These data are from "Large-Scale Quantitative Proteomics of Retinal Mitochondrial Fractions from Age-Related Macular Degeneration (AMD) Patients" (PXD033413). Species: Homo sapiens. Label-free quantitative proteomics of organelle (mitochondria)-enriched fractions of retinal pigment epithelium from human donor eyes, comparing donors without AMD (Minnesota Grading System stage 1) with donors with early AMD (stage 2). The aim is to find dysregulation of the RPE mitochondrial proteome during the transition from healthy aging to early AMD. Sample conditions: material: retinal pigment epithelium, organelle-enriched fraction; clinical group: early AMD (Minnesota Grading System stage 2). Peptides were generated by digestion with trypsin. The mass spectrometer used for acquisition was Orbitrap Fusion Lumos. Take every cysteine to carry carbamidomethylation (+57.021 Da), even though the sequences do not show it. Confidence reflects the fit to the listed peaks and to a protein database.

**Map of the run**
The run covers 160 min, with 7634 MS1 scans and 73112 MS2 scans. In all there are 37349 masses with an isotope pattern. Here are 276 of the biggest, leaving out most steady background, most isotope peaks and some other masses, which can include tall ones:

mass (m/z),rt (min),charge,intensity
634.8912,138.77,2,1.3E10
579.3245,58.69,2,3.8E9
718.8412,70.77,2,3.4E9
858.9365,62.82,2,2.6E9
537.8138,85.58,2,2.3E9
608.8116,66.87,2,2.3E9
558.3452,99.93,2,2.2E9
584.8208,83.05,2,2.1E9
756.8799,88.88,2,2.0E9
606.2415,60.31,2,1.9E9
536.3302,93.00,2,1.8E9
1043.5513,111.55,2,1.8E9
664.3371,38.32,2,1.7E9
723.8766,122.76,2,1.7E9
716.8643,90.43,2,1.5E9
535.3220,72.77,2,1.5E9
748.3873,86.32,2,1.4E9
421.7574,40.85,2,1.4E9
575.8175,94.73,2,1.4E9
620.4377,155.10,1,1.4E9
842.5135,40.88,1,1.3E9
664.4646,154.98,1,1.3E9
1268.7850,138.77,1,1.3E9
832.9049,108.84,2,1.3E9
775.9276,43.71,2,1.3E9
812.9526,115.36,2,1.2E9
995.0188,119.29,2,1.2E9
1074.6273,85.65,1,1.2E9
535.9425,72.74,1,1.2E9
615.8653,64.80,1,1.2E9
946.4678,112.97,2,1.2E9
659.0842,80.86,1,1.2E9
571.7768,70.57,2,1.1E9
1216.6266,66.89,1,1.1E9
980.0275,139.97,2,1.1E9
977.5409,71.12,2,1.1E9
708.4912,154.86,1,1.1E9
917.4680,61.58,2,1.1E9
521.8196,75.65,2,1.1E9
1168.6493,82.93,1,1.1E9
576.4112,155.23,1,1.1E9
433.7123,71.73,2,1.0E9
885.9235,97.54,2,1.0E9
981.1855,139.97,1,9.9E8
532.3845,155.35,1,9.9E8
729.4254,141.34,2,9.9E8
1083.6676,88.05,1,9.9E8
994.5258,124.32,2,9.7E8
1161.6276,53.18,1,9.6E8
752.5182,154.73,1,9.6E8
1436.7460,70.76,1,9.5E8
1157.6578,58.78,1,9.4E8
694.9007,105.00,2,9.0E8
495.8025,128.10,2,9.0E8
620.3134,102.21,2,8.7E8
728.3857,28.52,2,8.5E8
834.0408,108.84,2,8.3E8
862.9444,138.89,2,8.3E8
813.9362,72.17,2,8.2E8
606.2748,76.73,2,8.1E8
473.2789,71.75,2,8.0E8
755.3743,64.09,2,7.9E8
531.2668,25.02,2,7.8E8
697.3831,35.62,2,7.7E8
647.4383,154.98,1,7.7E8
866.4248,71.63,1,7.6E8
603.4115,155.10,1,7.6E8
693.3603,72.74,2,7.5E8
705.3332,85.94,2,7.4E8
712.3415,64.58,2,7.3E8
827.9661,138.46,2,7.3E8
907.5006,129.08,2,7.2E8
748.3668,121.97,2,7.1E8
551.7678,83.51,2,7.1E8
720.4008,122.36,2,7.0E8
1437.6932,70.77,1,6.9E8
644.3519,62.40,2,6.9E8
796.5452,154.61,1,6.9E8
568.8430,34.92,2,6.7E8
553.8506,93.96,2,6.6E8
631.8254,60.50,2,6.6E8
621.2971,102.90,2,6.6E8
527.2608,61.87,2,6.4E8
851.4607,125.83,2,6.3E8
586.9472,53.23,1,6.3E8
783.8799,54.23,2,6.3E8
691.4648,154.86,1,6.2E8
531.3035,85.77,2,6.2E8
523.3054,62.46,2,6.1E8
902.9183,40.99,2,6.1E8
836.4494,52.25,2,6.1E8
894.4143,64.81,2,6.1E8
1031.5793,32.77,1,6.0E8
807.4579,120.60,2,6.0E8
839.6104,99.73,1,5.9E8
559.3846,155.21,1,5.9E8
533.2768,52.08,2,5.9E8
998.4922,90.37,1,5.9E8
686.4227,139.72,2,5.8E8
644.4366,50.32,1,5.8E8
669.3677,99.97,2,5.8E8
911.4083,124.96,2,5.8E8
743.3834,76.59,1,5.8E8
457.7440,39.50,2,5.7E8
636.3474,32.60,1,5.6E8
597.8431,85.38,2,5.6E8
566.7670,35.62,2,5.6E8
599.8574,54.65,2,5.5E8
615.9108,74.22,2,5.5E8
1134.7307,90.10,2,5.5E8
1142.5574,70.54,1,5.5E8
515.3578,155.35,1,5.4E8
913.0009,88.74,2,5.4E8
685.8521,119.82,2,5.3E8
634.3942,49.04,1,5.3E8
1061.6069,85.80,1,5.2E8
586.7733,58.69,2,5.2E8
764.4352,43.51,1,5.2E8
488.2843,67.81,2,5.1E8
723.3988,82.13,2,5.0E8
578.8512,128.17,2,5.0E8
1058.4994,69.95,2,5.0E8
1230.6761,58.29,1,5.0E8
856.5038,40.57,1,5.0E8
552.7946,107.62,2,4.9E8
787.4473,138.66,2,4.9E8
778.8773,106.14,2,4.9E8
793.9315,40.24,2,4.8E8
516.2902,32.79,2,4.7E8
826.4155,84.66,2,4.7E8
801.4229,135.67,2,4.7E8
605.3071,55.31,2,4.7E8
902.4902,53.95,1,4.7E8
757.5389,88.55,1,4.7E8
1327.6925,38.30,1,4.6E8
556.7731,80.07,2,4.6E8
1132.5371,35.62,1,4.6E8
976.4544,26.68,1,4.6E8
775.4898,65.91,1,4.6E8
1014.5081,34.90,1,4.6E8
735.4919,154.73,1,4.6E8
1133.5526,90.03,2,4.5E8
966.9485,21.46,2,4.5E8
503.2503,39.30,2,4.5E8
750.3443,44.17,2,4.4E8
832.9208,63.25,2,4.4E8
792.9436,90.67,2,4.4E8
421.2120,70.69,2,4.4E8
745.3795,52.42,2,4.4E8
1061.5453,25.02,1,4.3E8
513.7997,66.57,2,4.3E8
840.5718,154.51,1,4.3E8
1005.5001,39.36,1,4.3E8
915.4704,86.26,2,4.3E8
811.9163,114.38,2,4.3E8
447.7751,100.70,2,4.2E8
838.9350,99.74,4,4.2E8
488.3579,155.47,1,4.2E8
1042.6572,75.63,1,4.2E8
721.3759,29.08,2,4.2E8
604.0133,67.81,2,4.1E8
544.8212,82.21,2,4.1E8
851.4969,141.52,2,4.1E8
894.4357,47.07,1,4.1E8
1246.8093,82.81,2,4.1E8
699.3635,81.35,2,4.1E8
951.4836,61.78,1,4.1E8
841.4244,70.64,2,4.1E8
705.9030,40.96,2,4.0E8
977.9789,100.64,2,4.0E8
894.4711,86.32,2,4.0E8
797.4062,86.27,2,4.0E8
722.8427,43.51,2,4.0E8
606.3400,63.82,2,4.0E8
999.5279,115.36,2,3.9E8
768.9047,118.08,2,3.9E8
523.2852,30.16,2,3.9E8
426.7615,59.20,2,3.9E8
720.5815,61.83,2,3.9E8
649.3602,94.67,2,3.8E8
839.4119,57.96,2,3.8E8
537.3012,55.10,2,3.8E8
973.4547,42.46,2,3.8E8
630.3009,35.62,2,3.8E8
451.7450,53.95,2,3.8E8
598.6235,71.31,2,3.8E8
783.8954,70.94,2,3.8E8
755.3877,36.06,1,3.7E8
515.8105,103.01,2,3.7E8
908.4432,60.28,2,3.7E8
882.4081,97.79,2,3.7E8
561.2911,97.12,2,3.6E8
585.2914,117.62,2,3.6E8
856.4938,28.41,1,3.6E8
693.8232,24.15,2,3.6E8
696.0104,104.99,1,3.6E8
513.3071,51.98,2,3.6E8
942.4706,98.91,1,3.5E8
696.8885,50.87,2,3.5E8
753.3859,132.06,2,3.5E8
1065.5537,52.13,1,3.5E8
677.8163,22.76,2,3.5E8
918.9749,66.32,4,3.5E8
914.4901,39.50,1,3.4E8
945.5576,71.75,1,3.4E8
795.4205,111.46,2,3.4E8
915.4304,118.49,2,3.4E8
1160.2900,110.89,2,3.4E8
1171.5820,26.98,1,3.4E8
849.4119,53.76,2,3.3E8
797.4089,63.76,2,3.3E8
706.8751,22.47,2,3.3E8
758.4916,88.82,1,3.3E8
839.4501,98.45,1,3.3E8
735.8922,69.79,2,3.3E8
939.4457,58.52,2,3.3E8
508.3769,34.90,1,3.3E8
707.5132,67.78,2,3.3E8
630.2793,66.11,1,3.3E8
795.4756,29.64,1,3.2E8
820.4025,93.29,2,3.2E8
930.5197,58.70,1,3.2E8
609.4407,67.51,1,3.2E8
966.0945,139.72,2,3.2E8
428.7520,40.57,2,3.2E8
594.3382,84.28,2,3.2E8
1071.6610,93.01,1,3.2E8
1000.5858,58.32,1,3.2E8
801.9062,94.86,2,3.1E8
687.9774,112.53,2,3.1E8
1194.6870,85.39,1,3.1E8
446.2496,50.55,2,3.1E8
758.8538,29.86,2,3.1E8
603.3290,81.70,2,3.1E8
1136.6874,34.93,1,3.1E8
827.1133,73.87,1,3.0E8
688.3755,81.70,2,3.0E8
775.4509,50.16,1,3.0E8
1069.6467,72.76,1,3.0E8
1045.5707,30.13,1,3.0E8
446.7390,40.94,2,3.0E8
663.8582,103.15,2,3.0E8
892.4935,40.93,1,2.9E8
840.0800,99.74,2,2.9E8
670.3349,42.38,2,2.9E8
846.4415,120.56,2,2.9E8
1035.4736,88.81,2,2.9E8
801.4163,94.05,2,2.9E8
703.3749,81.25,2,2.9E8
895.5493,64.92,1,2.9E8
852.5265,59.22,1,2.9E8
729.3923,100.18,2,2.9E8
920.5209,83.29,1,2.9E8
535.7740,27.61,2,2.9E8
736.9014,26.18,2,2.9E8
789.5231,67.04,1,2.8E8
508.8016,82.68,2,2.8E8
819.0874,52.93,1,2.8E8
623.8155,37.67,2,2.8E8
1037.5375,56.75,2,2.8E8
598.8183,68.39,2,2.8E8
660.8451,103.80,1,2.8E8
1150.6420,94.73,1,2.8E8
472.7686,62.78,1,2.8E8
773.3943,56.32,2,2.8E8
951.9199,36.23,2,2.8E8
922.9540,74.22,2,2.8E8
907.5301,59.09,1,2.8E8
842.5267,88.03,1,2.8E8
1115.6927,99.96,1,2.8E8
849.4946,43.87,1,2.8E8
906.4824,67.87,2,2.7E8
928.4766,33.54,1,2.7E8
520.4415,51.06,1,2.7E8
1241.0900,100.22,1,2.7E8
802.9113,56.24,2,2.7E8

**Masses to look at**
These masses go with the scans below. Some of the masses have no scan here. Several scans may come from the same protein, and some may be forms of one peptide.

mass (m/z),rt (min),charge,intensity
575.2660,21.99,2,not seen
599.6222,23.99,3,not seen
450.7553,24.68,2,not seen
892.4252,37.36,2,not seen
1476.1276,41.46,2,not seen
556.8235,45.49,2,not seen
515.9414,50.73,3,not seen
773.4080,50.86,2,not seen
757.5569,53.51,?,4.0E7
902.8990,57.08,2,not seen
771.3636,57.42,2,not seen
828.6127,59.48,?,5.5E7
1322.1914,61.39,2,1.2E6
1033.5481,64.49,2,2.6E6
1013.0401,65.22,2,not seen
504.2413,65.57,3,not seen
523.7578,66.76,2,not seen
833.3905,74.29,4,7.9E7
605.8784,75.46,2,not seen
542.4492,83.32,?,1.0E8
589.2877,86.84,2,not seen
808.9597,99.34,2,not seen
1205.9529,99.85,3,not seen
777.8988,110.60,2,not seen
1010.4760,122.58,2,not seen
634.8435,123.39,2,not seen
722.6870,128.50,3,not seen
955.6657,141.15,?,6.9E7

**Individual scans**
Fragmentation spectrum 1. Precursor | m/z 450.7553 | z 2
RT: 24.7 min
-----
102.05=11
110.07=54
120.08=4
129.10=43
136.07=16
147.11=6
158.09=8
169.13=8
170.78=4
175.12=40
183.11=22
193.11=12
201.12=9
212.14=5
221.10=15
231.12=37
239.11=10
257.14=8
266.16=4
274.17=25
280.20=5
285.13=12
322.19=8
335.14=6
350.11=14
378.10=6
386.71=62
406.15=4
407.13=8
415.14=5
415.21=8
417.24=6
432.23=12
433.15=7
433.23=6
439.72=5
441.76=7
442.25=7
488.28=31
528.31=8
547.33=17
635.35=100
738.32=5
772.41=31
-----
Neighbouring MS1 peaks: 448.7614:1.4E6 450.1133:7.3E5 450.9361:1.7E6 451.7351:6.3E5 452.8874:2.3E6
Putative peptide: KHFALER
How sure: 99%
From: Insulin receptor (INSR, P06213)
Marked peaks:
-----
102.05=11 = imm(E)
110.07=54 = imm(H)
120.08=4 = imm(F)
129.10=43 = unassigned
136.07=16 = unassigned
147.11=6 = unassigned
158.09=8 = y1-NH3
169.13=8 = unassigned
170.78=4 = unassigned
175.12=40 = y1
183.11=22 = unassigned
193.11=12 = unassigned
201.12=9 = unassigned
212.14=5 = unassigned
221.10=15 = unassigned
231.12=37 = unassigned
239.11=10 = unassigned
257.14=8 = internal-HF-CO
266.16=4 = b2
274.17=25 = unassigned
280.20=5 = unassigned
285.13=12 = internal-HF
322.19=8 = unassigned
335.14=6 = unassigned
350.11=14 = unassigned
378.10=6 = unassigned
386.71=62 = y6(2+)
406.15=4 = unassigned
407.13=8 = unassigned
415.14=5 = unassigned
415.21=8 = unassigned
417.24=6 = y3
432.23=12 = unassigned
433.15=7 = unassigned
433.23=6 = unassigned
439.72=5 = unassigned
441.76=7 = unassigned
442.25=7 = unassigned
488.28=31 = y4
528.31=8 = unassigned
547.33=17 = unassigned
635.35=100 = y5
738.32=5 = unassigned
772.41=31 = y6
-----

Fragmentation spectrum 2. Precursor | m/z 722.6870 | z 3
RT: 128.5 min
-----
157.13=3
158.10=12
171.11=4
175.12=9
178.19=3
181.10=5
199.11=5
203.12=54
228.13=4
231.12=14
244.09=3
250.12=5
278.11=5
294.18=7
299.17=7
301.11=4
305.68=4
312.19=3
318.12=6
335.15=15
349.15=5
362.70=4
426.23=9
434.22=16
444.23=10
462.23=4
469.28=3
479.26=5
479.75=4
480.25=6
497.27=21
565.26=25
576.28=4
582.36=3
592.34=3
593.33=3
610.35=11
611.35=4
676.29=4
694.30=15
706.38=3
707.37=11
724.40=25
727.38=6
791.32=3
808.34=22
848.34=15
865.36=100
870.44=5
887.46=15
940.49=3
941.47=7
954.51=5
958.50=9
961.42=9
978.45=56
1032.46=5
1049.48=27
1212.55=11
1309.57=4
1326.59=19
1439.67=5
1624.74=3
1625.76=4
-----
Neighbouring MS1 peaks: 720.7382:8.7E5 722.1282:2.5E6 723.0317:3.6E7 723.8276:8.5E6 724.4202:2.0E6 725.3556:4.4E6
Putative peptide: MVPTINAINYALGNEMVCR
How sure: 99%
From: RPE-retinal G protein-coupled receptor (RGR, P47804)
Marked peaks:
-----
157.13=3 = unassigned
158.10=12 = unassigned
171.11=4 = internal-LG
175.12=9 = y1
178.19=3 = unassigned
181.10=5 = internal-PT-H2O
199.11=5 = internal-PT
203.12=54 = a2
228.13=4 = internal-IN
231.12=14 = b2
244.09=3 = internal-NE
250.12=5 = internal-NY-CO
278.11=5 = internal-NY
294.18=7 = internal-PTI-H2O
299.17=7 = internal-INA
301.11=4 = internal-GNE
305.68=4 = unassigned
312.19=3 = internal-PTI
318.12=6 = y2-NH3
335.15=15 = y2
349.15=5 = internal-NYA
362.70=4 = unassigned
426.23=9 = internal-PTIN
434.22=16 = y3
444.23=10 = unassigned
462.23=4 = internal-AINY
469.28=3 = unassigned
479.26=5 = unassigned
479.75=4 = unassigned
480.25=6 = unassigned
497.27=21 = internal-PTINA
565.26=25 = y4
576.28=4 = unassigned
582.36=3 = unassigned
592.34=3 = unassigned
593.33=3 = unassigned
610.35=11 = internal-PTINAI
611.35=4 = unassigned
676.29=4 = y5-H2O
694.30=15 = y5
706.38=3 = unassigned
707.37=11 = unassigned
724.40=25 = unassigned
727.38=6 = b7
791.32=3 = y6-NH3
808.34=22 = y6
848.34=15 = y7-NH3
865.36=100 = y7
870.44=5 = unassigned
887.46=15 = unassigned
940.49=3 = unassigned
941.47=7 = unassigned
954.51=5 = b9
958.50=9 = unassigned
961.42=9 = y8-NH3
978.45=56 = y8
1032.46=5 = y9-NH3
1049.48=27 = y9
1212.55=11 = y10
1309.57=4 = y11-NH3
1326.59=19 = y11
1439.67=5 = y12
1624.74=3 = y14
1625.76=4 = y14 13C
-----

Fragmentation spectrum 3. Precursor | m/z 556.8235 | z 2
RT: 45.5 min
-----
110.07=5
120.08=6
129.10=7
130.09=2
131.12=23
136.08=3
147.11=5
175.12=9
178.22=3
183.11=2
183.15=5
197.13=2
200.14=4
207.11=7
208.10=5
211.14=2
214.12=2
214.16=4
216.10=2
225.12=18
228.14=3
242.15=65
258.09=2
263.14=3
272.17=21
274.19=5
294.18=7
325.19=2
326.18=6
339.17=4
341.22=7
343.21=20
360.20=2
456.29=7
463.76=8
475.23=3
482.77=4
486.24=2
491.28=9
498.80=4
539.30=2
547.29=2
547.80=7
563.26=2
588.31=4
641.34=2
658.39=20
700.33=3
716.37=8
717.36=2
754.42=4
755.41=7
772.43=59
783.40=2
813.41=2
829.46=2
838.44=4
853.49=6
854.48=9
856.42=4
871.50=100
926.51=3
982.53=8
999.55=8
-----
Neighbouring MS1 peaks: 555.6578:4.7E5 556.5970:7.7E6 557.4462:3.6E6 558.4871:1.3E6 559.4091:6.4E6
Putative peptide: LQVNTTLPAR
How sure: 99%
From: RPE-retinal G protein-coupled receptor (RGR, P47804)
Marked peaks:
-----
110.07=5 = unassigned
120.08=6 = unassigned
129.10=7 = unassigned
130.09=2 = unassigned
131.12=23 = unassigned
136.08=3 = unassigned
147.11=5 = unassigned
175.12=9 = y1
178.22=3 = unassigned
183.11=2 = unassigned
183.15=5 = internal-LP-CO
197.13=2 = unassigned
200.14=4 = internal-QV-CO
207.11=7 = unassigned
208.10=5 = unassigned
211.14=2 = internal-LP
214.12=2 = internal-VN
214.16=4 = a2
216.10=2 = internal-NT
225.12=18 = b2-NH3
228.14=3 = internal-QV
242.15=65 = b2
258.09=2 = unassigned
263.14=3 = unassigned
272.17=21 = unassigned
274.19=5 = unassigned
294.18=7 = unassigned
325.19=2 = unassigned
326.18=6 = y3-NH3
339.17=4 = unassigned
341.22=7 = b3
343.21=20 = y3
360.20=2 = unassigned
456.29=7 = y4
463.76=8 = unassigned
475.23=3 = unassigned
482.77=4 = unassigned
486.24=2 = unassigned
491.28=9 = y9-H2O(2+)
498.80=4 = unassigned
539.30=2 = unassigned
547.29=2 = unassigned
547.80=7 = unassigned
563.26=2 = unassigned
588.31=4 = unassigned
641.34=2 = unassigned
658.39=20 = y6
700.33=3 = unassigned
716.37=8 = unassigned
717.36=2 = unassigned
754.42=4 = y7-H2O
755.41=7 = y7-NH3
772.43=59 = y7
783.40=2 = unassigned
813.41=2 = unassigned
829.46=2 = unassigned
838.44=4 = unassigned
853.49=6 = y8-H2O
854.48=9 = y8-NH3
856.42=4 = unassigned
871.50=100 = y8
926.51=3 = unassigned
982.53=8 = y9-NH3
999.55=8 = y9
-----

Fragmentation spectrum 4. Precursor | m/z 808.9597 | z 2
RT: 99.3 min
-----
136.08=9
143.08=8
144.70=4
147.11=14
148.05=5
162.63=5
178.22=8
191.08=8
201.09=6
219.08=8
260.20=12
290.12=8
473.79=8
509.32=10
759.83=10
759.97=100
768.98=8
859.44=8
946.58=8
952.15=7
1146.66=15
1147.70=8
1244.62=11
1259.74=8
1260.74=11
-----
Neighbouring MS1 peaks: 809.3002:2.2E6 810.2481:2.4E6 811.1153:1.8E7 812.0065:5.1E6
Putative peptide: no reliable match

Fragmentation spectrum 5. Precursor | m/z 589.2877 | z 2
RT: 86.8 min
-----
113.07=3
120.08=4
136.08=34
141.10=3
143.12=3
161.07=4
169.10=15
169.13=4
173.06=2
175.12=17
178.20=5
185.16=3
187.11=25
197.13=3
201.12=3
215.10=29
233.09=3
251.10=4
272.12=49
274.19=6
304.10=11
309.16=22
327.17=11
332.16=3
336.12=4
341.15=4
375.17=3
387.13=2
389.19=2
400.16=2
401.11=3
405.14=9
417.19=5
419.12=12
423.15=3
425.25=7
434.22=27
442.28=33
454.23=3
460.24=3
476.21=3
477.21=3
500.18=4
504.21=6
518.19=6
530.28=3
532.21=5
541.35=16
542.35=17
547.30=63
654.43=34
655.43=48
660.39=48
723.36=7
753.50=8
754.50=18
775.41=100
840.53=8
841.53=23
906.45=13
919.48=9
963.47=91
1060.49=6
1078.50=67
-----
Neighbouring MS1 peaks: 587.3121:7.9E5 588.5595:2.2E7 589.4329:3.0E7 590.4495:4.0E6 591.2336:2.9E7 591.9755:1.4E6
Putative peptide: VDGMDILCVR
How sure: 99%
From: Pyruvate dehydrogenase E1 component subunit alpha, somatic form, mitochondrial (PDHA1, P08559)
Marked peaks:
-----
113.07=3 = unassigned
120.08=4 = unassigned
136.08=34 = unassigned
141.10=3 = unassigned
143.12=3 = unassigned
161.07=4 = unassigned
169.10=15 = unassigned
169.13=4 = unassigned
173.06=2 = unassigned
175.12=17 = y1
178.20=5 = unassigned
185.16=3 = unassigned
187.11=25 = a2
197.13=3 = unassigned
201.12=3 = unassigned
215.10=29 = b2
233.09=3 = unassigned
251.10=4 = unassigned
272.12=49 = b3
274.19=6 = y2
304.10=11 = internal-DGM
309.16=22 = unassigned
327.17=11 = unassigned
332.16=3 = unassigned
336.12=4 = unassigned
341.15=4 = unassigned
375.17=3 = unassigned
387.13=2 = unassigned
389.19=2 = unassigned
400.16=2 = unassigned
401.11=3 = unassigned
405.14=9 = unassigned
417.19=5 = y3-NH3
419.12=12 = internal-DGMD
423.15=3 = unassigned
425.25=7 = unassigned
434.22=27 = y3
442.28=33 = unassigned
454.23=3 = unassigned
460.24=3 = unassigned
476.21=3 = unassigned
477.21=3 = unassigned
500.18=4 = b5-H2O
504.21=6 = unassigned
518.19=6 = b5
530.28=3 = y4-NH3
532.21=5 = unassigned
541.35=16 = unassigned
542.35=17 = unassigned
547.30=63 = y4
654.43=34 = unassigned
655.43=48 = unassigned
660.39=48 = y5
723.36=7 = unassigned
753.50=8 = unassigned
754.50=18 = unassigned
775.41=100 = y6
840.53=8 = unassigned
841.53=23 = unassigned
906.45=13 = y7
919.48=9 = unassigned
963.47=91 = y8
1060.49=6 = y9-H2O
1078.50=67 = y9
-----
Likely co-fragmented peptide: GDYSVLVPGLR/2 at m/z 588.32, with 173.06: b2; 336.12: b3; 423.15: b4; 442.28: y4; 541.35: y5; 654.43: y6; 753.50: y7; 840.53: y8

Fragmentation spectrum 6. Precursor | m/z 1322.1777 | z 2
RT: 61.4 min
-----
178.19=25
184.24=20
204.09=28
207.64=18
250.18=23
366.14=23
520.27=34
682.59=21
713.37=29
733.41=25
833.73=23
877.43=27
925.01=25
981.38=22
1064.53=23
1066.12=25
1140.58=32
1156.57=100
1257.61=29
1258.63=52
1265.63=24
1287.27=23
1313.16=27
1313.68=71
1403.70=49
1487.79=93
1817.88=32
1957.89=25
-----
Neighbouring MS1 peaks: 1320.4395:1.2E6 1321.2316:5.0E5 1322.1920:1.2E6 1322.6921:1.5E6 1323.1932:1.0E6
Putative peptide: IPEVHHISQDPLHYSIASVSASQK
How sure: 90%
From: D-glutamate cyclase, mitochondrial (DGLUCY, Q7Z3D6)
Marked peaks:
-----
178.19=25 = unassigned
184.24=20 = unassigned
204.09=28 = unassigned
207.64=18 = unassigned
250.18=23 = unassigned
366.14=23 = unassigned
520.27=34 = y5
682.59=21 = unassigned
713.37=29 = b6
733.41=25 = unassigned
833.73=23 = unassigned
877.43=27 = b15(2+)
925.01=25 = unassigned
981.38=22 = unassigned
1064.53=23 = unassigned
1066.12=25 = unassigned
1140.58=32 = y11
1156.57=100 = b10
1257.61=29 = unassigned
1258.63=52 = unassigned
1265.63=24 = y23(2+)
1287.27=23 = unassigned
1313.16=27 = precursor-H2O(2+)
1313.68=71 = unassigned
1403.70=49 = unassigned
1487.79=93 = y14
1817.88=32 = y17
1957.89=25 = unassigned
-----

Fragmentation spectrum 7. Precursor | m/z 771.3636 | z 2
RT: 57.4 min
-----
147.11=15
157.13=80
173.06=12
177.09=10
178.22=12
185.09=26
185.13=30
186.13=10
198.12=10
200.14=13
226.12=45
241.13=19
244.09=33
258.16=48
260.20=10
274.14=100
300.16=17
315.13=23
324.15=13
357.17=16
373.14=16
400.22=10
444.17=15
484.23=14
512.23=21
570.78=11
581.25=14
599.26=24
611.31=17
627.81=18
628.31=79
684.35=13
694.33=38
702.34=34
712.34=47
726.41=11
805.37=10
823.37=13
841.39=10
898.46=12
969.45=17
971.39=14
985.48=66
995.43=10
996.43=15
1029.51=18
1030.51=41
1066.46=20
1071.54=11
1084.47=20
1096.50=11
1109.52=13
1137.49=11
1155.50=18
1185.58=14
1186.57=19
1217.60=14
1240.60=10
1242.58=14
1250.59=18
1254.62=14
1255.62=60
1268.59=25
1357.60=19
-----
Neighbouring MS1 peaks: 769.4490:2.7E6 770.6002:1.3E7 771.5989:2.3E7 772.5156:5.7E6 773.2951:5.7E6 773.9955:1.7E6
Putative peptide: unidentified

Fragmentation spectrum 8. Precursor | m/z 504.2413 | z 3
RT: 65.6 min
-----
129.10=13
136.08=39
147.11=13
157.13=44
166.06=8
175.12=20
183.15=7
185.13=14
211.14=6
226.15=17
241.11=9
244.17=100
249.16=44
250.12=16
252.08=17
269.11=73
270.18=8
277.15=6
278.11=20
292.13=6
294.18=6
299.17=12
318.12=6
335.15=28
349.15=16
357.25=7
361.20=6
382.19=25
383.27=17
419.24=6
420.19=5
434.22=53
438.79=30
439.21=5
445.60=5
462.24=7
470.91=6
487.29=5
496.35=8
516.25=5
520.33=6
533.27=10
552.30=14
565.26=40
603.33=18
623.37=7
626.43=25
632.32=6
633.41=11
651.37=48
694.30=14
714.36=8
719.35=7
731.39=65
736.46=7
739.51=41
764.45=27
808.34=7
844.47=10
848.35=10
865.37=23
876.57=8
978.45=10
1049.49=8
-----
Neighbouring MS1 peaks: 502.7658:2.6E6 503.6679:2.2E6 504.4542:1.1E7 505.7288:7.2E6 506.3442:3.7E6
Relative to scan 2, this peptide measures about 655.34 Da lighter. The peaks in common include that scan's y2, y3, y4, y5, y6, y7, y8 and y9. Shifted by that mass: that scan's b9 to 299.17 (b3 here).
Putative peptide: AINYALGNEMVCR
How sure: 99%
From: RPE-retinal G protein-coupled receptor (RGR, P47804)
Marked peaks:
-----
129.10=13 = unassigned
136.08=39 = imm(Y)
147.11=13 = unassigned
157.13=44 = a2
166.06=8 = unassigned
175.12=20 = y1
183.15=7 = unassigned
185.13=14 = b2
211.14=6 = unassigned
226.15=17 = unassigned
241.11=9 = unassigned
244.17=100 = unassigned
249.16=44 = unassigned
250.12=16 = unassigned
252.08=17 = unassigned
269.11=73 = unassigned
270.18=8 = unassigned
277.15=6 = unassigned
278.11=20 = unassigned
292.13=6 = unassigned
294.18=6 = unassigned
299.17=12 = b3
318.12=6 = y2-NH3
335.15=28 = y2
349.15=16 = internal-NYA
357.25=7 = unassigned
361.20=6 = unassigned
382.19=25 = unassigned
383.27=17 = unassigned
419.24=6 = unassigned
420.19=5 = unassigned
434.22=53 = y3
438.79=30 = unassigned
439.21=5 = unassigned
445.60=5 = unassigned
462.24=7 = b4
470.91=6 = unassigned
487.29=5 = unassigned
496.35=8 = unassigned
516.25=5 = b5-NH3
520.33=6 = unassigned
533.27=10 = b5
552.30=14 = unassigned
565.26=40 = y4
603.33=18 = unassigned
623.37=7 = unassigned
626.43=25 = unassigned
632.32=6 = unassigned
633.41=11 = unassigned
651.37=48 = unassigned
694.30=14 = y5
714.36=8 = unassigned
719.35=7 = unassigned
731.39=65 = unassigned
736.46=7 = unassigned
739.51=41 = unassigned
764.45=27 = unassigned
808.34=7 = y6
844.47=10 = unassigned
848.35=10 = y7-NH3
865.37=23 = y7
876.57=8 = unassigned
978.45=10 = y8
1049.49=8 = y9
-----

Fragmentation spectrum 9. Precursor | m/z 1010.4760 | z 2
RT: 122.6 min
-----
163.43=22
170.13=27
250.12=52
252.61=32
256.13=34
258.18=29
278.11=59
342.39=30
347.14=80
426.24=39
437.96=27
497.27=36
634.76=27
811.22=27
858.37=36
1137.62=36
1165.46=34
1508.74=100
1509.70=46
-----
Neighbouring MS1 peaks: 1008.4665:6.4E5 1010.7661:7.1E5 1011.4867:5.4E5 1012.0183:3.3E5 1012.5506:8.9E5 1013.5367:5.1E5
Putative peptide: NYSFPLNNLVCSYDSVK
How sure: 60%
From: Deubiquitinating protein VCPIP1 (VCPIP1, Q96JH7), if the peptide is right
Marked peaks:
-----
163.43=22 = unassigned
170.13=27 = unassigned
250.12=52 = a2
252.61=32 = unassigned
256.13=34 = unassigned
258.18=29 = unassigned
278.11=59 = b2
342.39=30 = unassigned
347.14=80 = b3-H2O
426.24=39 = unassigned
437.96=27 = unassigned
497.27=36 = unassigned
634.76=27 = unassigned
811.22=27 = unassigned
858.37=36 = y7
1137.62=36 = unassigned
1165.46=34 = unassigned
1508.74=100 = y13
1509.70=46 = unassigned
-----

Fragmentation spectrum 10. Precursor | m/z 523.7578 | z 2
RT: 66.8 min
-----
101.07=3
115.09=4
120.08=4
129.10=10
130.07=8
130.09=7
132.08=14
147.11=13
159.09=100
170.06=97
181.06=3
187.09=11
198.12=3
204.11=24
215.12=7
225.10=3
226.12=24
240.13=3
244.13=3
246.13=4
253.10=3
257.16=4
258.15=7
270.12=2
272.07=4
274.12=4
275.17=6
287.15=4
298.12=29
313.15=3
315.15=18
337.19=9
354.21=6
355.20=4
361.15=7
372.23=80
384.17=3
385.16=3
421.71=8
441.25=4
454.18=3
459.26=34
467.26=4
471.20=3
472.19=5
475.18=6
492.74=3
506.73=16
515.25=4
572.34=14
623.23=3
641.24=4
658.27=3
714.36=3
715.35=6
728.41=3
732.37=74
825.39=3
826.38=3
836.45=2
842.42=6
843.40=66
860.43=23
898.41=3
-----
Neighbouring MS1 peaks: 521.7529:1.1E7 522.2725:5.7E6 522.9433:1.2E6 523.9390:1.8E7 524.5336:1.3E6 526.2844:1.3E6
Putative peptide: WQCLSPQK
How sure: 99%
From: RPE-retinal G protein-coupled receptor (RGR, P47804)
Marked peaks:
-----
101.07=3 = imm(Q)
115.09=4 = unassigned
120.08=4 = unassigned
129.10=10 = y1-H2O
130.07=8 = unassigned
130.09=7 = y1-NH3
132.08=14 = unassigned
147.11=13 = y1
159.09=100 = imm(W)
170.06=97 = unassigned
181.06=3 = unassigned
187.09=11 = unassigned
198.12=3 = internal-PQ-CO
204.11=24 = unassigned
215.12=7 = unassigned
225.10=3 = unassigned
226.12=24 = internal-PQ
240.13=3 = unassigned
244.13=3 = unassigned
246.13=4 = internal-CL-CO
253.10=3 = unassigned
257.16=4 = y2-H2O
258.15=7 = y2-NH3
270.12=2 = unassigned
272.07=4 = unassigned
274.12=4 = internal-CL
275.17=6 = y2
287.15=4 = a2
298.12=29 = b2-NH3
313.15=3 = internal-SPQ
315.15=18 = b2
337.19=9 = unassigned
354.21=6 = y3-H2O
355.20=4 = y3-NH3
361.15=7 = internal-CLS
372.23=80 = y3
384.17=3 = unassigned
385.16=3 = unassigned
421.71=8 = y7-H2O(2+)
441.25=4 = y4-H2O
454.18=3 = unassigned
459.26=34 = y4
467.26=4 = unassigned
471.20=3 = unassigned
472.19=5 = unassigned
475.18=6 = b3
492.74=3 = unassigned
506.73=16 = unassigned
515.25=4 = precursor-NH3(2+)
572.34=14 = y5
623.23=3 = unassigned
641.24=4 = unassigned
658.27=3 = b5-NH3
714.36=3 = y6-H2O
715.35=6 = y6-NH3
728.41=3 = unassigned
732.37=74 = y6
825.39=3 = unassigned
826.38=3 = unassigned
836.45=2 = unassigned
842.42=6 = y7-H2O
843.40=66 = y7-NH3
860.43=23 = y7
898.41=3 = unassigned
-----

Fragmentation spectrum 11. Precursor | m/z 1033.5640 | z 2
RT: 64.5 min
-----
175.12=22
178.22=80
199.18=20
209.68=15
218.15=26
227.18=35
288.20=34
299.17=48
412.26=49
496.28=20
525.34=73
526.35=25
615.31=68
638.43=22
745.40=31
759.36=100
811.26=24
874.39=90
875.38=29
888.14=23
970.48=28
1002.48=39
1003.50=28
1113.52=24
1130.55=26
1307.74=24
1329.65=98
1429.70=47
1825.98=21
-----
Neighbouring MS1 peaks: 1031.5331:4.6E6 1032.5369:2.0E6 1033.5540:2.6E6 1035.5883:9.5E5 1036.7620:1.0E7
Putative peptide: IILNALVAQQKN[Deamidated]GSPAGGDAK
How sure: 99%
From: Acyl-CoA:lysophosphatidylglycerol acyltransferase 1 (LPGAT1, Q92604)
Marked peaks:
-----
175.12=22 = unassigned
178.22=80 = unassigned
199.18=20 = a2
209.68=15 = unassigned
218.15=26 = y2
227.18=35 = b2
288.20=34 = unassigned
299.17=48 = internal-LNA
412.26=49 = internal-ILNA
496.28=20 = unassigned
525.34=73 = b5
526.35=25 = unassigned
615.31=68 = y7
638.43=22 = b6
745.40=31 = unassigned
759.36=100 = y9
811.26=24 = unassigned
874.39=90 = y10
875.38=29 = unassigned
888.14=23 = unassigned
970.48=28 = unassigned
1002.48=39 = y11
1003.50=28 = unassigned
1113.52=24 = y12-NH3
1130.55=26 = y12
1307.74=24 = unassigned
1329.65=98 = y14
1429.70=47 = unassigned
1825.98=21 = unassigned
-----

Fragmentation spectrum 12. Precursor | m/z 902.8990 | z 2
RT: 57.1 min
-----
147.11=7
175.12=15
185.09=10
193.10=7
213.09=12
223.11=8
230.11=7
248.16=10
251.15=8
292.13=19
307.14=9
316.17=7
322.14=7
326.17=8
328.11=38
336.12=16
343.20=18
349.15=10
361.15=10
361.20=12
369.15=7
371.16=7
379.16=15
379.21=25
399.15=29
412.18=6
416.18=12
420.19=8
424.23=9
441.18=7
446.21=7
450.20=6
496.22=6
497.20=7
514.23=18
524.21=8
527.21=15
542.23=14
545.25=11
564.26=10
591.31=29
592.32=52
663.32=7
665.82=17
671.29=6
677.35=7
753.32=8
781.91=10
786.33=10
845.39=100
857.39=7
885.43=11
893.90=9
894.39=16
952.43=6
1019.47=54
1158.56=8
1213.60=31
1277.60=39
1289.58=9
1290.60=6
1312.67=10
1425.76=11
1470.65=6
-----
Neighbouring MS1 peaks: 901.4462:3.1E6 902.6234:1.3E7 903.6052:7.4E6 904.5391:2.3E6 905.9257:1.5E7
Putative peptide: DGYYMRPCVLTNCR
How sure: 90%
From: 4-trimethylaminobutyraldehyde dehydrogenase (ALDH9A1, P49189)
Marked peaks:
-----
147.11=7 = unassigned
175.12=15 = y1
185.09=10 = unassigned
193.10=7 = unassigned
213.09=12 = unassigned
223.11=8 = unassigned
230.11=7 = unassigned
248.16=10 = unassigned
251.15=8 = unassigned
292.13=19 = unassigned
307.14=9 = unassigned
316.17=7 = unassigned
322.14=7 = unassigned
326.17=8 = unassigned
328.11=38 = unassigned
336.12=16 = b3
343.20=18 = unassigned
349.15=10 = unassigned
361.15=10 = unassigned
361.20=12 = unassigned
369.15=7 = unassigned
371.16=7 = unassigned
379.16=15 = unassigned
379.21=25 = unassigned
399.15=29 = unassigned
412.18=6 = unassigned
416.18=12 = unassigned
420.19=8 = unassigned
424.23=9 = unassigned
441.18=7 = unassigned
446.21=7 = unassigned
450.20=6 = unassigned
496.22=6 = unassigned
497.20=7 = unassigned
514.23=18 = unassigned
524.21=8 = unassigned
527.21=15 = unassigned
542.23=14 = unassigned
545.25=11 = unassigned
564.26=10 = unassigned
591.31=29 = unassigned
592.32=52 = unassigned
663.32=7 = y5
665.82=17 = unassigned
671.29=6 = unassigned
677.35=7 = unassigned
753.32=8 = unassigned
781.91=10 = unassigned
786.33=10 = b6
845.39=100 = y13(2+)
857.39=7 = unassigned
885.43=11 = unassigned
893.90=9 = precursor-H2O(2+)
894.39=16 = precursor-NH3(2+)
952.43=6 = unassigned
1019.47=54 = y8
1158.56=8 = y9-NH3
1213.60=31 = unassigned
1277.60=39 = unassigned
1289.58=9 = y10-NH3
1290.60=6 = unassigned
1312.67=10 = unassigned
1425.76=11 = unassigned
1470.65=6 = b12
-----

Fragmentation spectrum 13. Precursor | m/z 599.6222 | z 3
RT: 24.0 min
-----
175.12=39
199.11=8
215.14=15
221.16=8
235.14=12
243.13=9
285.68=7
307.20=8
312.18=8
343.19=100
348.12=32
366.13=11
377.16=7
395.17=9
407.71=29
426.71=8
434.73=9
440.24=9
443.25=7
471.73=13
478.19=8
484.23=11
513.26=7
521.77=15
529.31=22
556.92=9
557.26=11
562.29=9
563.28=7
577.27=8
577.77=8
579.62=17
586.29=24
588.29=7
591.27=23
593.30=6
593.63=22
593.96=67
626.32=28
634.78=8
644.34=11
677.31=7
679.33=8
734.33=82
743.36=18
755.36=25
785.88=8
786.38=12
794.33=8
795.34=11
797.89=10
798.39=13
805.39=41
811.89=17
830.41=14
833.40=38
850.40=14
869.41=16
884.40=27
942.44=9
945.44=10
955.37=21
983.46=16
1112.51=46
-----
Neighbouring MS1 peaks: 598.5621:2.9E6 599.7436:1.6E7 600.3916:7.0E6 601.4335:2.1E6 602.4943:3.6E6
Putative peptide: PEDRKPEDWDERPK
How sure: 99%
From: Calnexin (CANX, P27824)
Marked peaks:
-----
175.12=39 = unassigned
199.11=8 = a2
215.14=15 = unassigned
221.16=8 = unassigned
235.14=12 = unassigned
243.13=9 = unassigned
285.68=7 = unassigned
307.20=8 = unassigned
312.18=8 = unassigned
343.19=100 = unassigned
348.12=32 = unassigned
366.13=11 = unassigned
377.16=7 = unassigned
395.17=9 = unassigned
407.71=29 = unassigned
426.71=8 = b7(2+)
434.73=9 = unassigned
440.24=9 = unassigned
443.25=7 = unassigned
471.73=13 = unassigned
478.19=8 = unassigned
484.23=11 = b8(2+)
513.26=7 = unassigned
521.77=15 = unassigned
529.31=22 = y4
556.92=9 = unassigned
557.26=11 = unassigned
562.29=9 = unassigned
563.28=7 = unassigned
577.27=8 = b9(2+)
577.77=8 = b9(2+) 13C
579.62=17 = unassigned
586.29=24 = unassigned
588.29=7 = unassigned
591.27=23 = unassigned
593.30=6 = unassigned
593.63=22 = precursor-H2O(3+)
593.96=67 = precursor-NH3(3+)
626.32=28 = b5
634.78=8 = b10(2+)
644.34=11 = y5
677.31=7 = unassigned
679.33=8 = unassigned
734.33=82 = unassigned
743.36=18 = unassigned
755.36=25 = unassigned
785.88=8 = y12(2+)
786.38=12 = y12(2+) 13C
794.33=8 = unassigned
795.34=11 = unassigned
797.89=10 = unassigned
798.39=13 = unassigned
805.39=41 = unassigned
811.89=17 = unassigned
830.41=14 = y6
833.40=38 = unassigned
850.40=14 = y13(2+)
869.41=16 = unassigned
884.40=27 = unassigned
942.44=9 = unassigned
945.44=10 = y7
955.37=21 = unassigned
983.46=16 = unassigned
1112.51=46 = unassigned
-----

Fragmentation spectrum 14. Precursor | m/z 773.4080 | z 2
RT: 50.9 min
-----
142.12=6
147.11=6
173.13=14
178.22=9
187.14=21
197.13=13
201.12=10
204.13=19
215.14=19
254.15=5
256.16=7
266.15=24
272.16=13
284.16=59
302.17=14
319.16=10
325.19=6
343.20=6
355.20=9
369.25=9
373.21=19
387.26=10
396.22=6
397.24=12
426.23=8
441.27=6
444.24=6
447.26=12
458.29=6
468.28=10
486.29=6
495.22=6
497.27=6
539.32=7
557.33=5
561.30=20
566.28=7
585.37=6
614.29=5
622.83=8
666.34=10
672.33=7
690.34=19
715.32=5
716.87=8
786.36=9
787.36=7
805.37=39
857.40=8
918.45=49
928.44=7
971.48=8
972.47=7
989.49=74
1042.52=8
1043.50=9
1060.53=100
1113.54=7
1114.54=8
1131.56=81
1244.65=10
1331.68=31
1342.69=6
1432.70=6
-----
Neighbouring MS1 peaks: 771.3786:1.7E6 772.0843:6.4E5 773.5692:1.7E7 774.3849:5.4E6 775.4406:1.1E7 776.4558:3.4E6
Putative peptide: LTSLAAALDENKDGK
How sure: 99%
From: Mitochondrial proton/calcium exchanger protein (LETM1, O95202)
Marked peaks:
-----
142.12=6 = unassigned
147.11=6 = y1
173.13=14 = internal-SL-CO
178.22=9 = unassigned
187.14=21 = a2
197.13=13 = b2-H2O
201.12=10 = internal-SL
204.13=19 = y2
215.14=19 = b2
254.15=5 = internal-SLA-H2O
256.16=7 = internal-LAA
266.15=24 = unassigned
272.16=13 = internal-SLA
284.16=59 = b3-H2O
302.17=14 = b3
319.16=10 = y3
325.19=6 = unassigned
343.20=6 = internal-SLAA
355.20=9 = unassigned
369.25=9 = unassigned
373.21=19 = internal-TSLA
387.26=10 = unassigned
396.22=6 = unassigned
397.24=12 = b4-H2O
426.23=8 = unassigned
441.27=6 = unassigned
444.24=6 = unassigned
447.26=12 = y4
458.29=6 = a5
468.28=10 = b5-H2O
486.29=6 = b5
495.22=6 = unassigned
497.27=6 = unassigned
539.32=7 = b6-H2O
557.33=5 = b6
561.30=20 = y5
566.28=7 = y11(2+)
585.37=6 = unassigned
614.29=5 = unassigned
622.83=8 = y12(2+)
666.34=10 = y13(2+)
672.33=7 = y6-H2O
690.34=19 = y6
715.32=5 = unassigned
716.87=8 = y14(2+)
786.36=9 = unassigned
787.36=7 = y7-H2O
805.37=39 = y7
857.40=8 = unassigned
918.45=49 = y8
928.44=7 = unassigned
971.48=8 = y9-H2O
972.47=7 = y9-NH3
989.49=74 = y9
1042.52=8 = y10-H2O
1043.50=9 = y10-NH3
1060.53=100 = y10
1113.54=7 = y11-H2O
1114.54=8 = y11-NH3
1131.56=81 = y11
1244.65=10 = y12
1331.68=31 = y13
1342.69=6 = b13
1432.70=6 = unassigned
-----

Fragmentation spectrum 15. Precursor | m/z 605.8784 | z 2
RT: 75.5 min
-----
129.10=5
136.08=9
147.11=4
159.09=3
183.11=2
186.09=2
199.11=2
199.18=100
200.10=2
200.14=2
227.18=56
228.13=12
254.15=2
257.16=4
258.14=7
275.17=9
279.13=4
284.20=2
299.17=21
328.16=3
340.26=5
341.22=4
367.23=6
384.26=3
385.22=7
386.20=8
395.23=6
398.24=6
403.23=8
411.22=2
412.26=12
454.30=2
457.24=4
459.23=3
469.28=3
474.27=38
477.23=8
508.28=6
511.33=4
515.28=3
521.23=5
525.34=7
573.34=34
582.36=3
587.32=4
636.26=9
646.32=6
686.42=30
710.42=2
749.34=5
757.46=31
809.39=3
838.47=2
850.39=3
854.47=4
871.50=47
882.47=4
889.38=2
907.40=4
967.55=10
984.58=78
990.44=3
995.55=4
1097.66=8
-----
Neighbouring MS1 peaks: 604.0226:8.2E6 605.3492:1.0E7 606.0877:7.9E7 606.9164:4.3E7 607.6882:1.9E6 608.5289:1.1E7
Compared with scan 11, this peptide measures about 855.37 Da lighter. Recurring here: that scan's b2 and b5. Shifted by that mass: scan 11's y11 to 147.11 (y1 here), y14 to 474.27 (y4 here).
Putative peptide: IILNALVAQQK
How sure: 99%
From: Acyl-CoA:lysophosphatidylglycerol acyltransferase 1 (LPGAT1, Q92604)
Marked peaks:
-----
129.10=5 = y1-H2O
136.08=9 = unassigned
147.11=4 = y1
159.09=3 = unassigned
183.11=2 = unassigned
186.09=2 = internal-NA
199.11=2 = unassigned
199.18=100 = a2
200.10=2 = internal-AQ
200.14=2 = internal-LN-CO
227.18=56 = b2
228.13=12 = internal-LN
254.15=2 = unassigned
257.16=4 = y2-H2O
258.14=7 = y2-NH3
275.17=9 = y2
279.13=4 = unassigned
284.20=2 = internal-ALV
299.17=21 = internal-LNA
328.16=3 = internal-AQQ
340.26=5 = b3
341.22=4 = internal-ILN
367.23=6 = unassigned
384.26=3 = unassigned
385.22=7 = y3-H2O
386.20=8 = y3-NH3
395.23=6 = unassigned
398.24=6 = internal-NALV
403.23=8 = y3
411.22=2 = unassigned
412.26=12 = internal-ILNA
454.30=2 = b4
457.24=4 = y4-NH3
459.23=3 = unassigned
469.28=3 = unassigned
474.27=38 = y4
477.23=8 = unassigned
508.28=6 = unassigned
511.33=4 = unassigned
515.28=3 = unassigned
521.23=5 = unassigned
525.34=7 = b5
573.34=34 = y5
582.36=3 = unassigned
587.32=4 = unassigned
636.26=9 = unassigned
646.32=6 = unassigned
686.42=30 = y6
710.42=2 = unassigned
749.34=5 = unassigned
757.46=31 = y7
809.39=3 = unassigned
838.47=2 = unassigned
850.39=3 = unassigned
854.47=4 = y8-NH3
871.50=47 = y8
882.47=4 = unassigned
889.38=2 = unassigned
907.40=4 = unassigned
967.55=10 = y9-NH3
984.58=78 = y9
990.44=3 = unassigned
995.55=4 = unassigned
1097.66=8 = y10
-----
Likely co-fragmented peptide: KGTDIMYTGTLDCWR/3 at m/z 606.28, with 515.28: b5; 521.23: y3; 636.26: y4; 646.32: b6; 749.34: y5; 809.39: b7; 850.39: y6

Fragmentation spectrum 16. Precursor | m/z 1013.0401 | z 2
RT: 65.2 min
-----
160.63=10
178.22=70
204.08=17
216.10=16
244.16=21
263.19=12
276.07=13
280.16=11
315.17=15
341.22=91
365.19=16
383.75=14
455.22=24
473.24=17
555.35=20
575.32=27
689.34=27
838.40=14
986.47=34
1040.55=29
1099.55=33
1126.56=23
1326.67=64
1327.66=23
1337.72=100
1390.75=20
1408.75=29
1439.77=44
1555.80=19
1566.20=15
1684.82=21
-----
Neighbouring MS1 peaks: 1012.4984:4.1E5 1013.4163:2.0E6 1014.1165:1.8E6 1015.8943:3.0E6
Putative peptide: SLNTGIITVQNYGSHVPPK
How sure: 90%
From: Disintegrin and metalloproteinase domain-containing protein 10 (ADAM10, O14672)
Marked peaks:
-----
160.63=10 = unassigned
178.22=70 = unassigned
204.08=17 = unassigned
216.10=16 = unassigned
244.16=21 = y2
263.19=12 = unassigned
276.07=13 = unassigned
280.16=11 = unassigned
315.17=15 = b3
341.22=91 = y3
365.19=16 = unassigned
383.75=14 = unassigned
455.22=24 = b5-H2O
473.24=17 = b5
555.35=20 = unassigned
575.32=27 = unassigned
689.34=27 = unassigned
838.40=14 = unassigned
986.47=34 = unassigned
1040.55=29 = unassigned
1099.55=33 = unassigned
1126.56=23 = y10
1326.67=64 = y12
1327.66=23 = unassigned
1337.72=100 = unassigned
1390.75=20 = unassigned
1408.75=29 = unassigned
1439.77=44 = y13
1555.80=19 = unassigned
1566.20=15 = unassigned
1684.82=21 = unassigned
-----

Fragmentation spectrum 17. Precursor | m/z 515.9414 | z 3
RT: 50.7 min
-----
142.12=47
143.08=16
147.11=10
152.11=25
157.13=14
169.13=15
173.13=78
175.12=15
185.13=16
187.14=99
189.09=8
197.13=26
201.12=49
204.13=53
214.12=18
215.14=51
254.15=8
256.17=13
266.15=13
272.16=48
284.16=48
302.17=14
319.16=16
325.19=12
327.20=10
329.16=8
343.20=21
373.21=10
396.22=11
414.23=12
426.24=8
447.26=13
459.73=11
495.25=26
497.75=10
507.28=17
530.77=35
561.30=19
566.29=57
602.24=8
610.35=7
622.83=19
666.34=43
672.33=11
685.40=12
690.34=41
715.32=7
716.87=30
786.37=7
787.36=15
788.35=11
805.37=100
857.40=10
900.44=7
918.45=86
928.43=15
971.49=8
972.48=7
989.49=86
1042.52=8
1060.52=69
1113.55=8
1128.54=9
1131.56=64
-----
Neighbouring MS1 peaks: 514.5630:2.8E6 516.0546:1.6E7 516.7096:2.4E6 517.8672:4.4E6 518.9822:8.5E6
Same neutral mass as scan 14, in a different charge state and at about the same time. Recurring here: that scan's y8, y9, y10, y11, y11(2+), y12(2+), y13(2+) and y14(2+).
Putative peptide: LTSLAAALDENKDGK
How sure: 99%
From: Mitochondrial proton/calcium exchanger protein (LETM1, O95202)
Marked peaks:
-----
142.12=47 = unassigned
143.08=16 = internal-AA
147.11=10 = y1
152.11=25 = unassigned
157.13=14 = internal-LA-CO
169.13=15 = unassigned
173.13=78 = internal-SL-CO
175.12=15 = unassigned
185.13=16 = internal-LA
187.14=99 = a2
189.09=8 = internal-TS
197.13=26 = b2-H2O
201.12=49 = internal-SL
204.13=53 = y2
214.12=18 = internal-AAA
215.14=51 = b2
254.15=8 = internal-SLA-H2O
256.17=13 = internal-LAA
266.15=13 = unassigned
272.16=48 = internal-SLA
284.16=48 = b3-H2O
302.17=14 = b3
319.16=16 = y3
325.19=12 = unassigned
327.20=10 = internal-LAAA
329.16=8 = unassigned
343.20=21 = internal-SLAA
373.21=10 = internal-TSLA
396.22=11 = unassigned
414.23=12 = unassigned
426.24=8 = unassigned
447.26=13 = y4
459.73=11 = y8(2+)
495.25=26 = y9(2+)
497.75=10 = unassigned
507.28=17 = unassigned
530.77=35 = y10(2+)
561.30=19 = y5
566.29=57 = y11(2+)
602.24=8 = unassigned
610.35=7 = b7-H2O
622.83=19 = y12(2+)
666.34=43 = y13(2+)
672.33=11 = y6-H2O
685.40=12 = unassigned
690.34=41 = y6
715.32=7 = unassigned
716.87=30 = y14(2+)
786.37=7 = unassigned
787.36=15 = y7-H2O
788.35=11 = unassigned
805.37=100 = y7
857.40=10 = unassigned
900.44=7 = y8-H2O
918.45=86 = y8
928.43=15 = unassigned
971.49=8 = unassigned
972.48=7 = unassigned
989.49=86 = y9
1042.52=8 = y10-H2O
1060.52=69 = y10
1113.55=8 = y11-H2O
1128.54=9 = unassigned
1131.56=64 = y11
-----

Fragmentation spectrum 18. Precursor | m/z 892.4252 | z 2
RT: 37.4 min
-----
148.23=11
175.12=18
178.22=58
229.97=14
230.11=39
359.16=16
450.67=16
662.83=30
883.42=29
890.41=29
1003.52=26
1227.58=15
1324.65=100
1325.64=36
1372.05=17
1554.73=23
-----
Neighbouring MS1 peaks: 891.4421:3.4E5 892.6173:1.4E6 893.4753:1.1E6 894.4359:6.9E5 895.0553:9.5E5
Putative peptide: TQETPSHLEELEGSAR
How sure: 90%
From: Tandem C2 domains nuclear protein (TC2N, Q8N9U0)
Marked peaks:
-----
148.23=11 = unassigned
175.12=18 = y1
178.22=58 = unassigned
229.97=14 = unassigned
230.11=39 = b2
359.16=16 = b3
450.67=16 = unassigned
662.83=30 = y12(2+)
883.42=29 = precursor-H2O(2+)
890.41=29 = y8
1003.52=26 = y9
1227.58=15 = y11
1324.65=100 = y12
1325.64=36 = unassigned
1372.05=17 = unassigned
1554.73=23 = y14
-----

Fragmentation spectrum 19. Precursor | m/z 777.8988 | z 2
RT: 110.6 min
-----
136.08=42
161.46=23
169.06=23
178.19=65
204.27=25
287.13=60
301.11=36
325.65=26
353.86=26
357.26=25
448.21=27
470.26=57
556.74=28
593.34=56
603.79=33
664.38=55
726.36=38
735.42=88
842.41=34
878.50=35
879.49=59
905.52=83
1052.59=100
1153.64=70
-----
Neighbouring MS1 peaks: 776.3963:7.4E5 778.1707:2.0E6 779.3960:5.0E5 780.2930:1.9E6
Putative peptide: ANDTTFGLAAGVFTR[Methyl]
How sure: 85%
From: 4-trimethylaminobutyraldehyde dehydrogenase (ALDH9A1, P49189)
Marked peaks:
-----
136.08=42 = unassigned
161.46=23 = unassigned
169.06=23 = b2-NH3
178.19=65 = unassigned
204.27=25 = unassigned
287.13=60 = unassigned
301.11=36 = b3
325.65=26 = unassigned
353.86=26 = unassigned
357.26=25 = unassigned
448.21=27 = unassigned
470.26=57 = unassigned
556.74=28 = unassigned
593.34=56 = y5
603.79=33 = unassigned
664.38=55 = y6
726.36=38 = unassigned
735.42=88 = y7
842.41=34 = unassigned
878.50=35 = unassigned
879.49=59 = unassigned
905.52=83 = y9
1052.59=100 = y10
1153.64=70 = y11
-----

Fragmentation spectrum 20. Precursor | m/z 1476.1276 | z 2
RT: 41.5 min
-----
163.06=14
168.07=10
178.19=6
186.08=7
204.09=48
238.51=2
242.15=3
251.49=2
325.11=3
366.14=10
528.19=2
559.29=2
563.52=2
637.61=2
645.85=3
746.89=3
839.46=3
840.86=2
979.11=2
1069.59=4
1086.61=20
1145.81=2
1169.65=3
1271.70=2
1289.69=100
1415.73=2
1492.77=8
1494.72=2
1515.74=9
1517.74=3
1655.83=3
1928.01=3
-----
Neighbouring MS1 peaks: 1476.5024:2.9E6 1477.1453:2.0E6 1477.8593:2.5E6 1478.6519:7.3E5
Putative peptide: LQLQLN[Glycan:HexNAc2Hex9]ETK
How sure: 90%
From: Inactive phospholipase D5 (PLD5, Q8N7P1)
Marked peaks:
-----
163.06=14 = unassigned
168.07=10 = HexNAc-2H2O oxonium
178.19=6 = unassigned
186.08=7 = HexNAc-H2O oxonium
204.09=48 = HexNAc oxonium
238.51=2 = unassigned
242.15=3 = b2
251.49=2 = unassigned
325.11=3 = unassigned
366.14=10 = HexHexNAc oxonium
528.19=2 = Hex2HexNAc oxonium
559.29=2 = unassigned
563.52=2 = unassigned
637.61=2 = unassigned
645.85=3 = unassigned
746.89=3 = Y2(2+)
839.46=3 = b7
840.86=2 = unassigned
979.11=2 = unassigned
1069.59=4 = unassigned
1086.61=20 = Y0
1145.81=2 = unassigned
1169.65=3 = unassigned
1271.70=2 = unassigned
1289.69=100 = Y1
1415.73=2 = unassigned
1492.77=8 = Y2
1494.72=2 = unassigned
1515.74=9 = unassigned
1517.74=3 = unassigned
1655.83=3 = unassigned
1928.01=3 = unassigned
-----

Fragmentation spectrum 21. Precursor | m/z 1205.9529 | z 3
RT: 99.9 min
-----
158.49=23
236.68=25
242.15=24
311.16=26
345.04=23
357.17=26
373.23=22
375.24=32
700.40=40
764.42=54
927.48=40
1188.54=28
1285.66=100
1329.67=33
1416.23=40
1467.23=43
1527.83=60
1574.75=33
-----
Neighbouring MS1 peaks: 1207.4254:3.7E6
Putative peptide: IGALDLTTSSSPTTTTQSPAASPPPHTGQIPLDLSR
How sure: 60%
From: Ras-specific guanine nucleotide-releasing factor 2 (RASGRF2, O14827), if the peptide is right
Marked peaks:
-----
158.49=23 = unassigned
236.68=25 = unassigned
242.15=24 = b3
311.16=26 = unassigned
345.04=23 = unassigned
357.17=26 = internal-GALD
373.23=22 = unassigned
375.24=32 = y3
700.40=40 = y6
764.42=54 = y14(2+)
927.48=40 = y18(2+)
1188.54=28 = unassigned
1285.66=100 = y25(2+)
1329.67=33 = b28-NH3(2+)
1416.23=40 = y28(2+)
1467.23=43 = unassigned
1527.83=60 = y14
1574.75=33 = unassigned
-----

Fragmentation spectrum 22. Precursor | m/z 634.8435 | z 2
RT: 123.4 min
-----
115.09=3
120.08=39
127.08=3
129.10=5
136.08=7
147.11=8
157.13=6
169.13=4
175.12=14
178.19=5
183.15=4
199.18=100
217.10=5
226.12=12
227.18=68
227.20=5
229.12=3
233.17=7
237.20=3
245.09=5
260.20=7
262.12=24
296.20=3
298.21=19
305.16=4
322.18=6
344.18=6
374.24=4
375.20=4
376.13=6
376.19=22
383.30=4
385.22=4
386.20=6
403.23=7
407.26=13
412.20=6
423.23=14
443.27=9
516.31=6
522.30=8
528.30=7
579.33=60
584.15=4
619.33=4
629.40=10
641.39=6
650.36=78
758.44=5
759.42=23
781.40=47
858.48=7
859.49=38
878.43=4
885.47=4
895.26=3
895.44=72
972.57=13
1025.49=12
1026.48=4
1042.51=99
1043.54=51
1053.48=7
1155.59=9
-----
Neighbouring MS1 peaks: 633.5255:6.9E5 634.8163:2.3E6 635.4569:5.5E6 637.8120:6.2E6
Putative peptide: LLFNMAGVTFR
How sure: 99%
From: Deoxycytidylate deaminase (DCTD, P32321)
Marked peaks:
-----
115.09=3 = unassigned
120.08=39 = imm(F)
127.08=3 = unassigned
129.10=5 = unassigned
136.08=7 = unassigned
147.11=8 = unassigned
157.13=6 = unassigned
169.13=4 = unassigned
175.12=14 = y1
178.19=5 = unassigned
183.15=4 = unassigned
199.18=100 = a2
217.10=5 = unassigned
226.12=12 = unassigned
227.18=68 = b2
227.20=5 = unassigned
229.12=3 = unassigned
233.17=7 = unassigned
237.20=3 = unassigned
245.09=5 = unassigned
260.20=7 = unassigned
262.12=24 = internal-FN
296.20=3 = unassigned
298.21=19 = unassigned
305.16=4 = y2-NH3
322.18=6 = y2
344.18=6 = unassigned
374.24=4 = b3
375.20=4 = internal-LFN
376.13=6 = unassigned
376.19=22 = unassigned
383.30=4 = unassigned
385.22=4 = unassigned
386.20=6 = unassigned
403.23=7 = unassigned
407.26=13 = unassigned
412.20=6 = unassigned
423.23=14 = y3
443.27=9 = unassigned
516.31=6 = unassigned
522.30=8 = y4
528.30=7 = unassigned
579.33=60 = y5
584.15=4 = unassigned
619.33=4 = b5
629.40=10 = unassigned
641.39=6 = unassigned
650.36=78 = y6
758.44=5 = unassigned
759.42=23 = unassigned
781.40=47 = y7
858.48=7 = unassigned
859.49=38 = unassigned
878.43=4 = unassigned
885.47=4 = unassigned
895.26=3 = unassigned
895.44=72 = y8
972.57=13 = unassigned
1025.49=12 = y9-NH3
1026.48=4 = unassigned
1042.51=99 = y9
1043.54=51 = unassigned
1053.48=7 = unassigned
1155.59=9 = y10
-----
Likely co-fragmented peptide: LLAITELLQQK/2 at m/z 635.39, with 147.11: y1; 298.21: b3; 403.23: y3; 516.31: y4; 629.40: y5; 641.39: b6; 758.44: y6; 859.49: y7; 972.57: y8

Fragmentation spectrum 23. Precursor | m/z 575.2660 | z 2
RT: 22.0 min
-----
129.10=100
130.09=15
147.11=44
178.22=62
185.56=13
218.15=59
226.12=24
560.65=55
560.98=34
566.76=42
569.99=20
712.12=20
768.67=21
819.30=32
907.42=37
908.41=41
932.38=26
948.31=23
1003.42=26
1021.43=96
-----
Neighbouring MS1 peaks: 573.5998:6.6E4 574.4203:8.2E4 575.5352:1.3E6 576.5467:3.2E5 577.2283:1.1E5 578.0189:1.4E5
Putative peptide: KDDTDDEIAK
How sure: 90%
From: Calnexin (CANX, P27824)
Marked peaks:
-----
129.10=100 = y1-H2O
130.09=15 = y1-NH3
147.11=44 = y1
178.22=62 = unassigned
185.56=13 = unassigned
218.15=59 = y2
226.12=24 = b2-H2O
560.65=55 = unassigned
560.98=34 = unassigned
566.76=42 = unassigned
569.99=20 = unassigned
712.12=20 = unassigned
768.67=21 = unassigned
819.30=32 = b7
907.42=37 = unassigned
908.41=41 = unassigned
932.38=26 = b8
948.31=23 = unassigned
1003.42=26 = b9
1021.43=96 = y9
-----

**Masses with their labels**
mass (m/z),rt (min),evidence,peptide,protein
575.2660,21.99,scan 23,KDDTDDEIAK,CANX
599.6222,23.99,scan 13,PEDRKPEDWDERPK,CANX
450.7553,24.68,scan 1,KHFALER,INSR
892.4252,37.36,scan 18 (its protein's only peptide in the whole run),TQETPSHLEELEGSAR,TC2N (rests on one peptide)
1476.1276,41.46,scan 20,LQLQLN[Glycan:HexNAc2Hex9]ETK,PLD5
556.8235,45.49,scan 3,LQVNTTLPAR,RGR
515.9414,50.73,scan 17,LTSLAAALDENKDGK,LETM1
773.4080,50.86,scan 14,LTSLAAALDENKDGK,LETM1
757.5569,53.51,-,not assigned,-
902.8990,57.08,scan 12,DGYYMRPCVLTNCR,ALDH9A1
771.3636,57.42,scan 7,not assigned,-
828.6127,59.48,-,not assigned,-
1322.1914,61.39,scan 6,IPEVHHISQDPLHYSIASVSASQK,DGLUCY
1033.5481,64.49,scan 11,IILNALVAQQKN[Deamidated]GSPAGGDAK,LPGAT1
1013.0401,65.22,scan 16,SLNTGIITVQNYGSHVPPK,ADAM10
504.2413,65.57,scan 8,AINYALGNEMVCR,RGR
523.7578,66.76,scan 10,WQCLSPQK,RGR
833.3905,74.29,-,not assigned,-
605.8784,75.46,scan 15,IILNALVAQQK,LPGAT1
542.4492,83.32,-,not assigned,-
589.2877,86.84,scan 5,VDGMDILCVR,PDHA1
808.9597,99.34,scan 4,not assigned,-
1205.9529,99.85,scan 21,IGALDLTTSSSPTTTTQSPAASPPPHTGQIPLDLSR (uncertain),"RASGRF2, if the peptide is right"
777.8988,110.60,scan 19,ANDTTFGLAAGVFTR[Methyl],ALDH9A1
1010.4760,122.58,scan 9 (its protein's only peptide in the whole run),NYSFPLNNLVCSYDSVK (uncertain),"VCPIP1, if the peptide is right (rests on one peptide)"
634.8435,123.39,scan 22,LLFNMAGVTFR,DCTD
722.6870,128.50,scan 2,MVPTINAINYALGNEMVCR,RGR
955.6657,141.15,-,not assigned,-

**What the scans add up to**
- Scans 2, 3, 8 and 10: 4 peptides of RPE-retinal G protein-coupled receptor (RGR, P47804). These scans cover residues 209-218, 256-274 and 277-284 of its 291 residues.
- Scans 11 and 15: 2 peptides of Acyl-CoA:lysophosphatidylglycerol acyltransferase 1 (LPGAT1, Q92604). These scans cover residues 220-240 of its 370 residues.
- Scans 12 and 19: 2 peptides of 4-trimethylaminobutyraldehyde dehydrogenase (ALDH9A1, P49189). These scans cover residues 369-382 and 412-426 of its 494 residues.
- Scans 13 and 23: 2 peptides of Calnexin (CANX, P27824). These scans cover residues 90-99 and 279-292 of its 592 residues.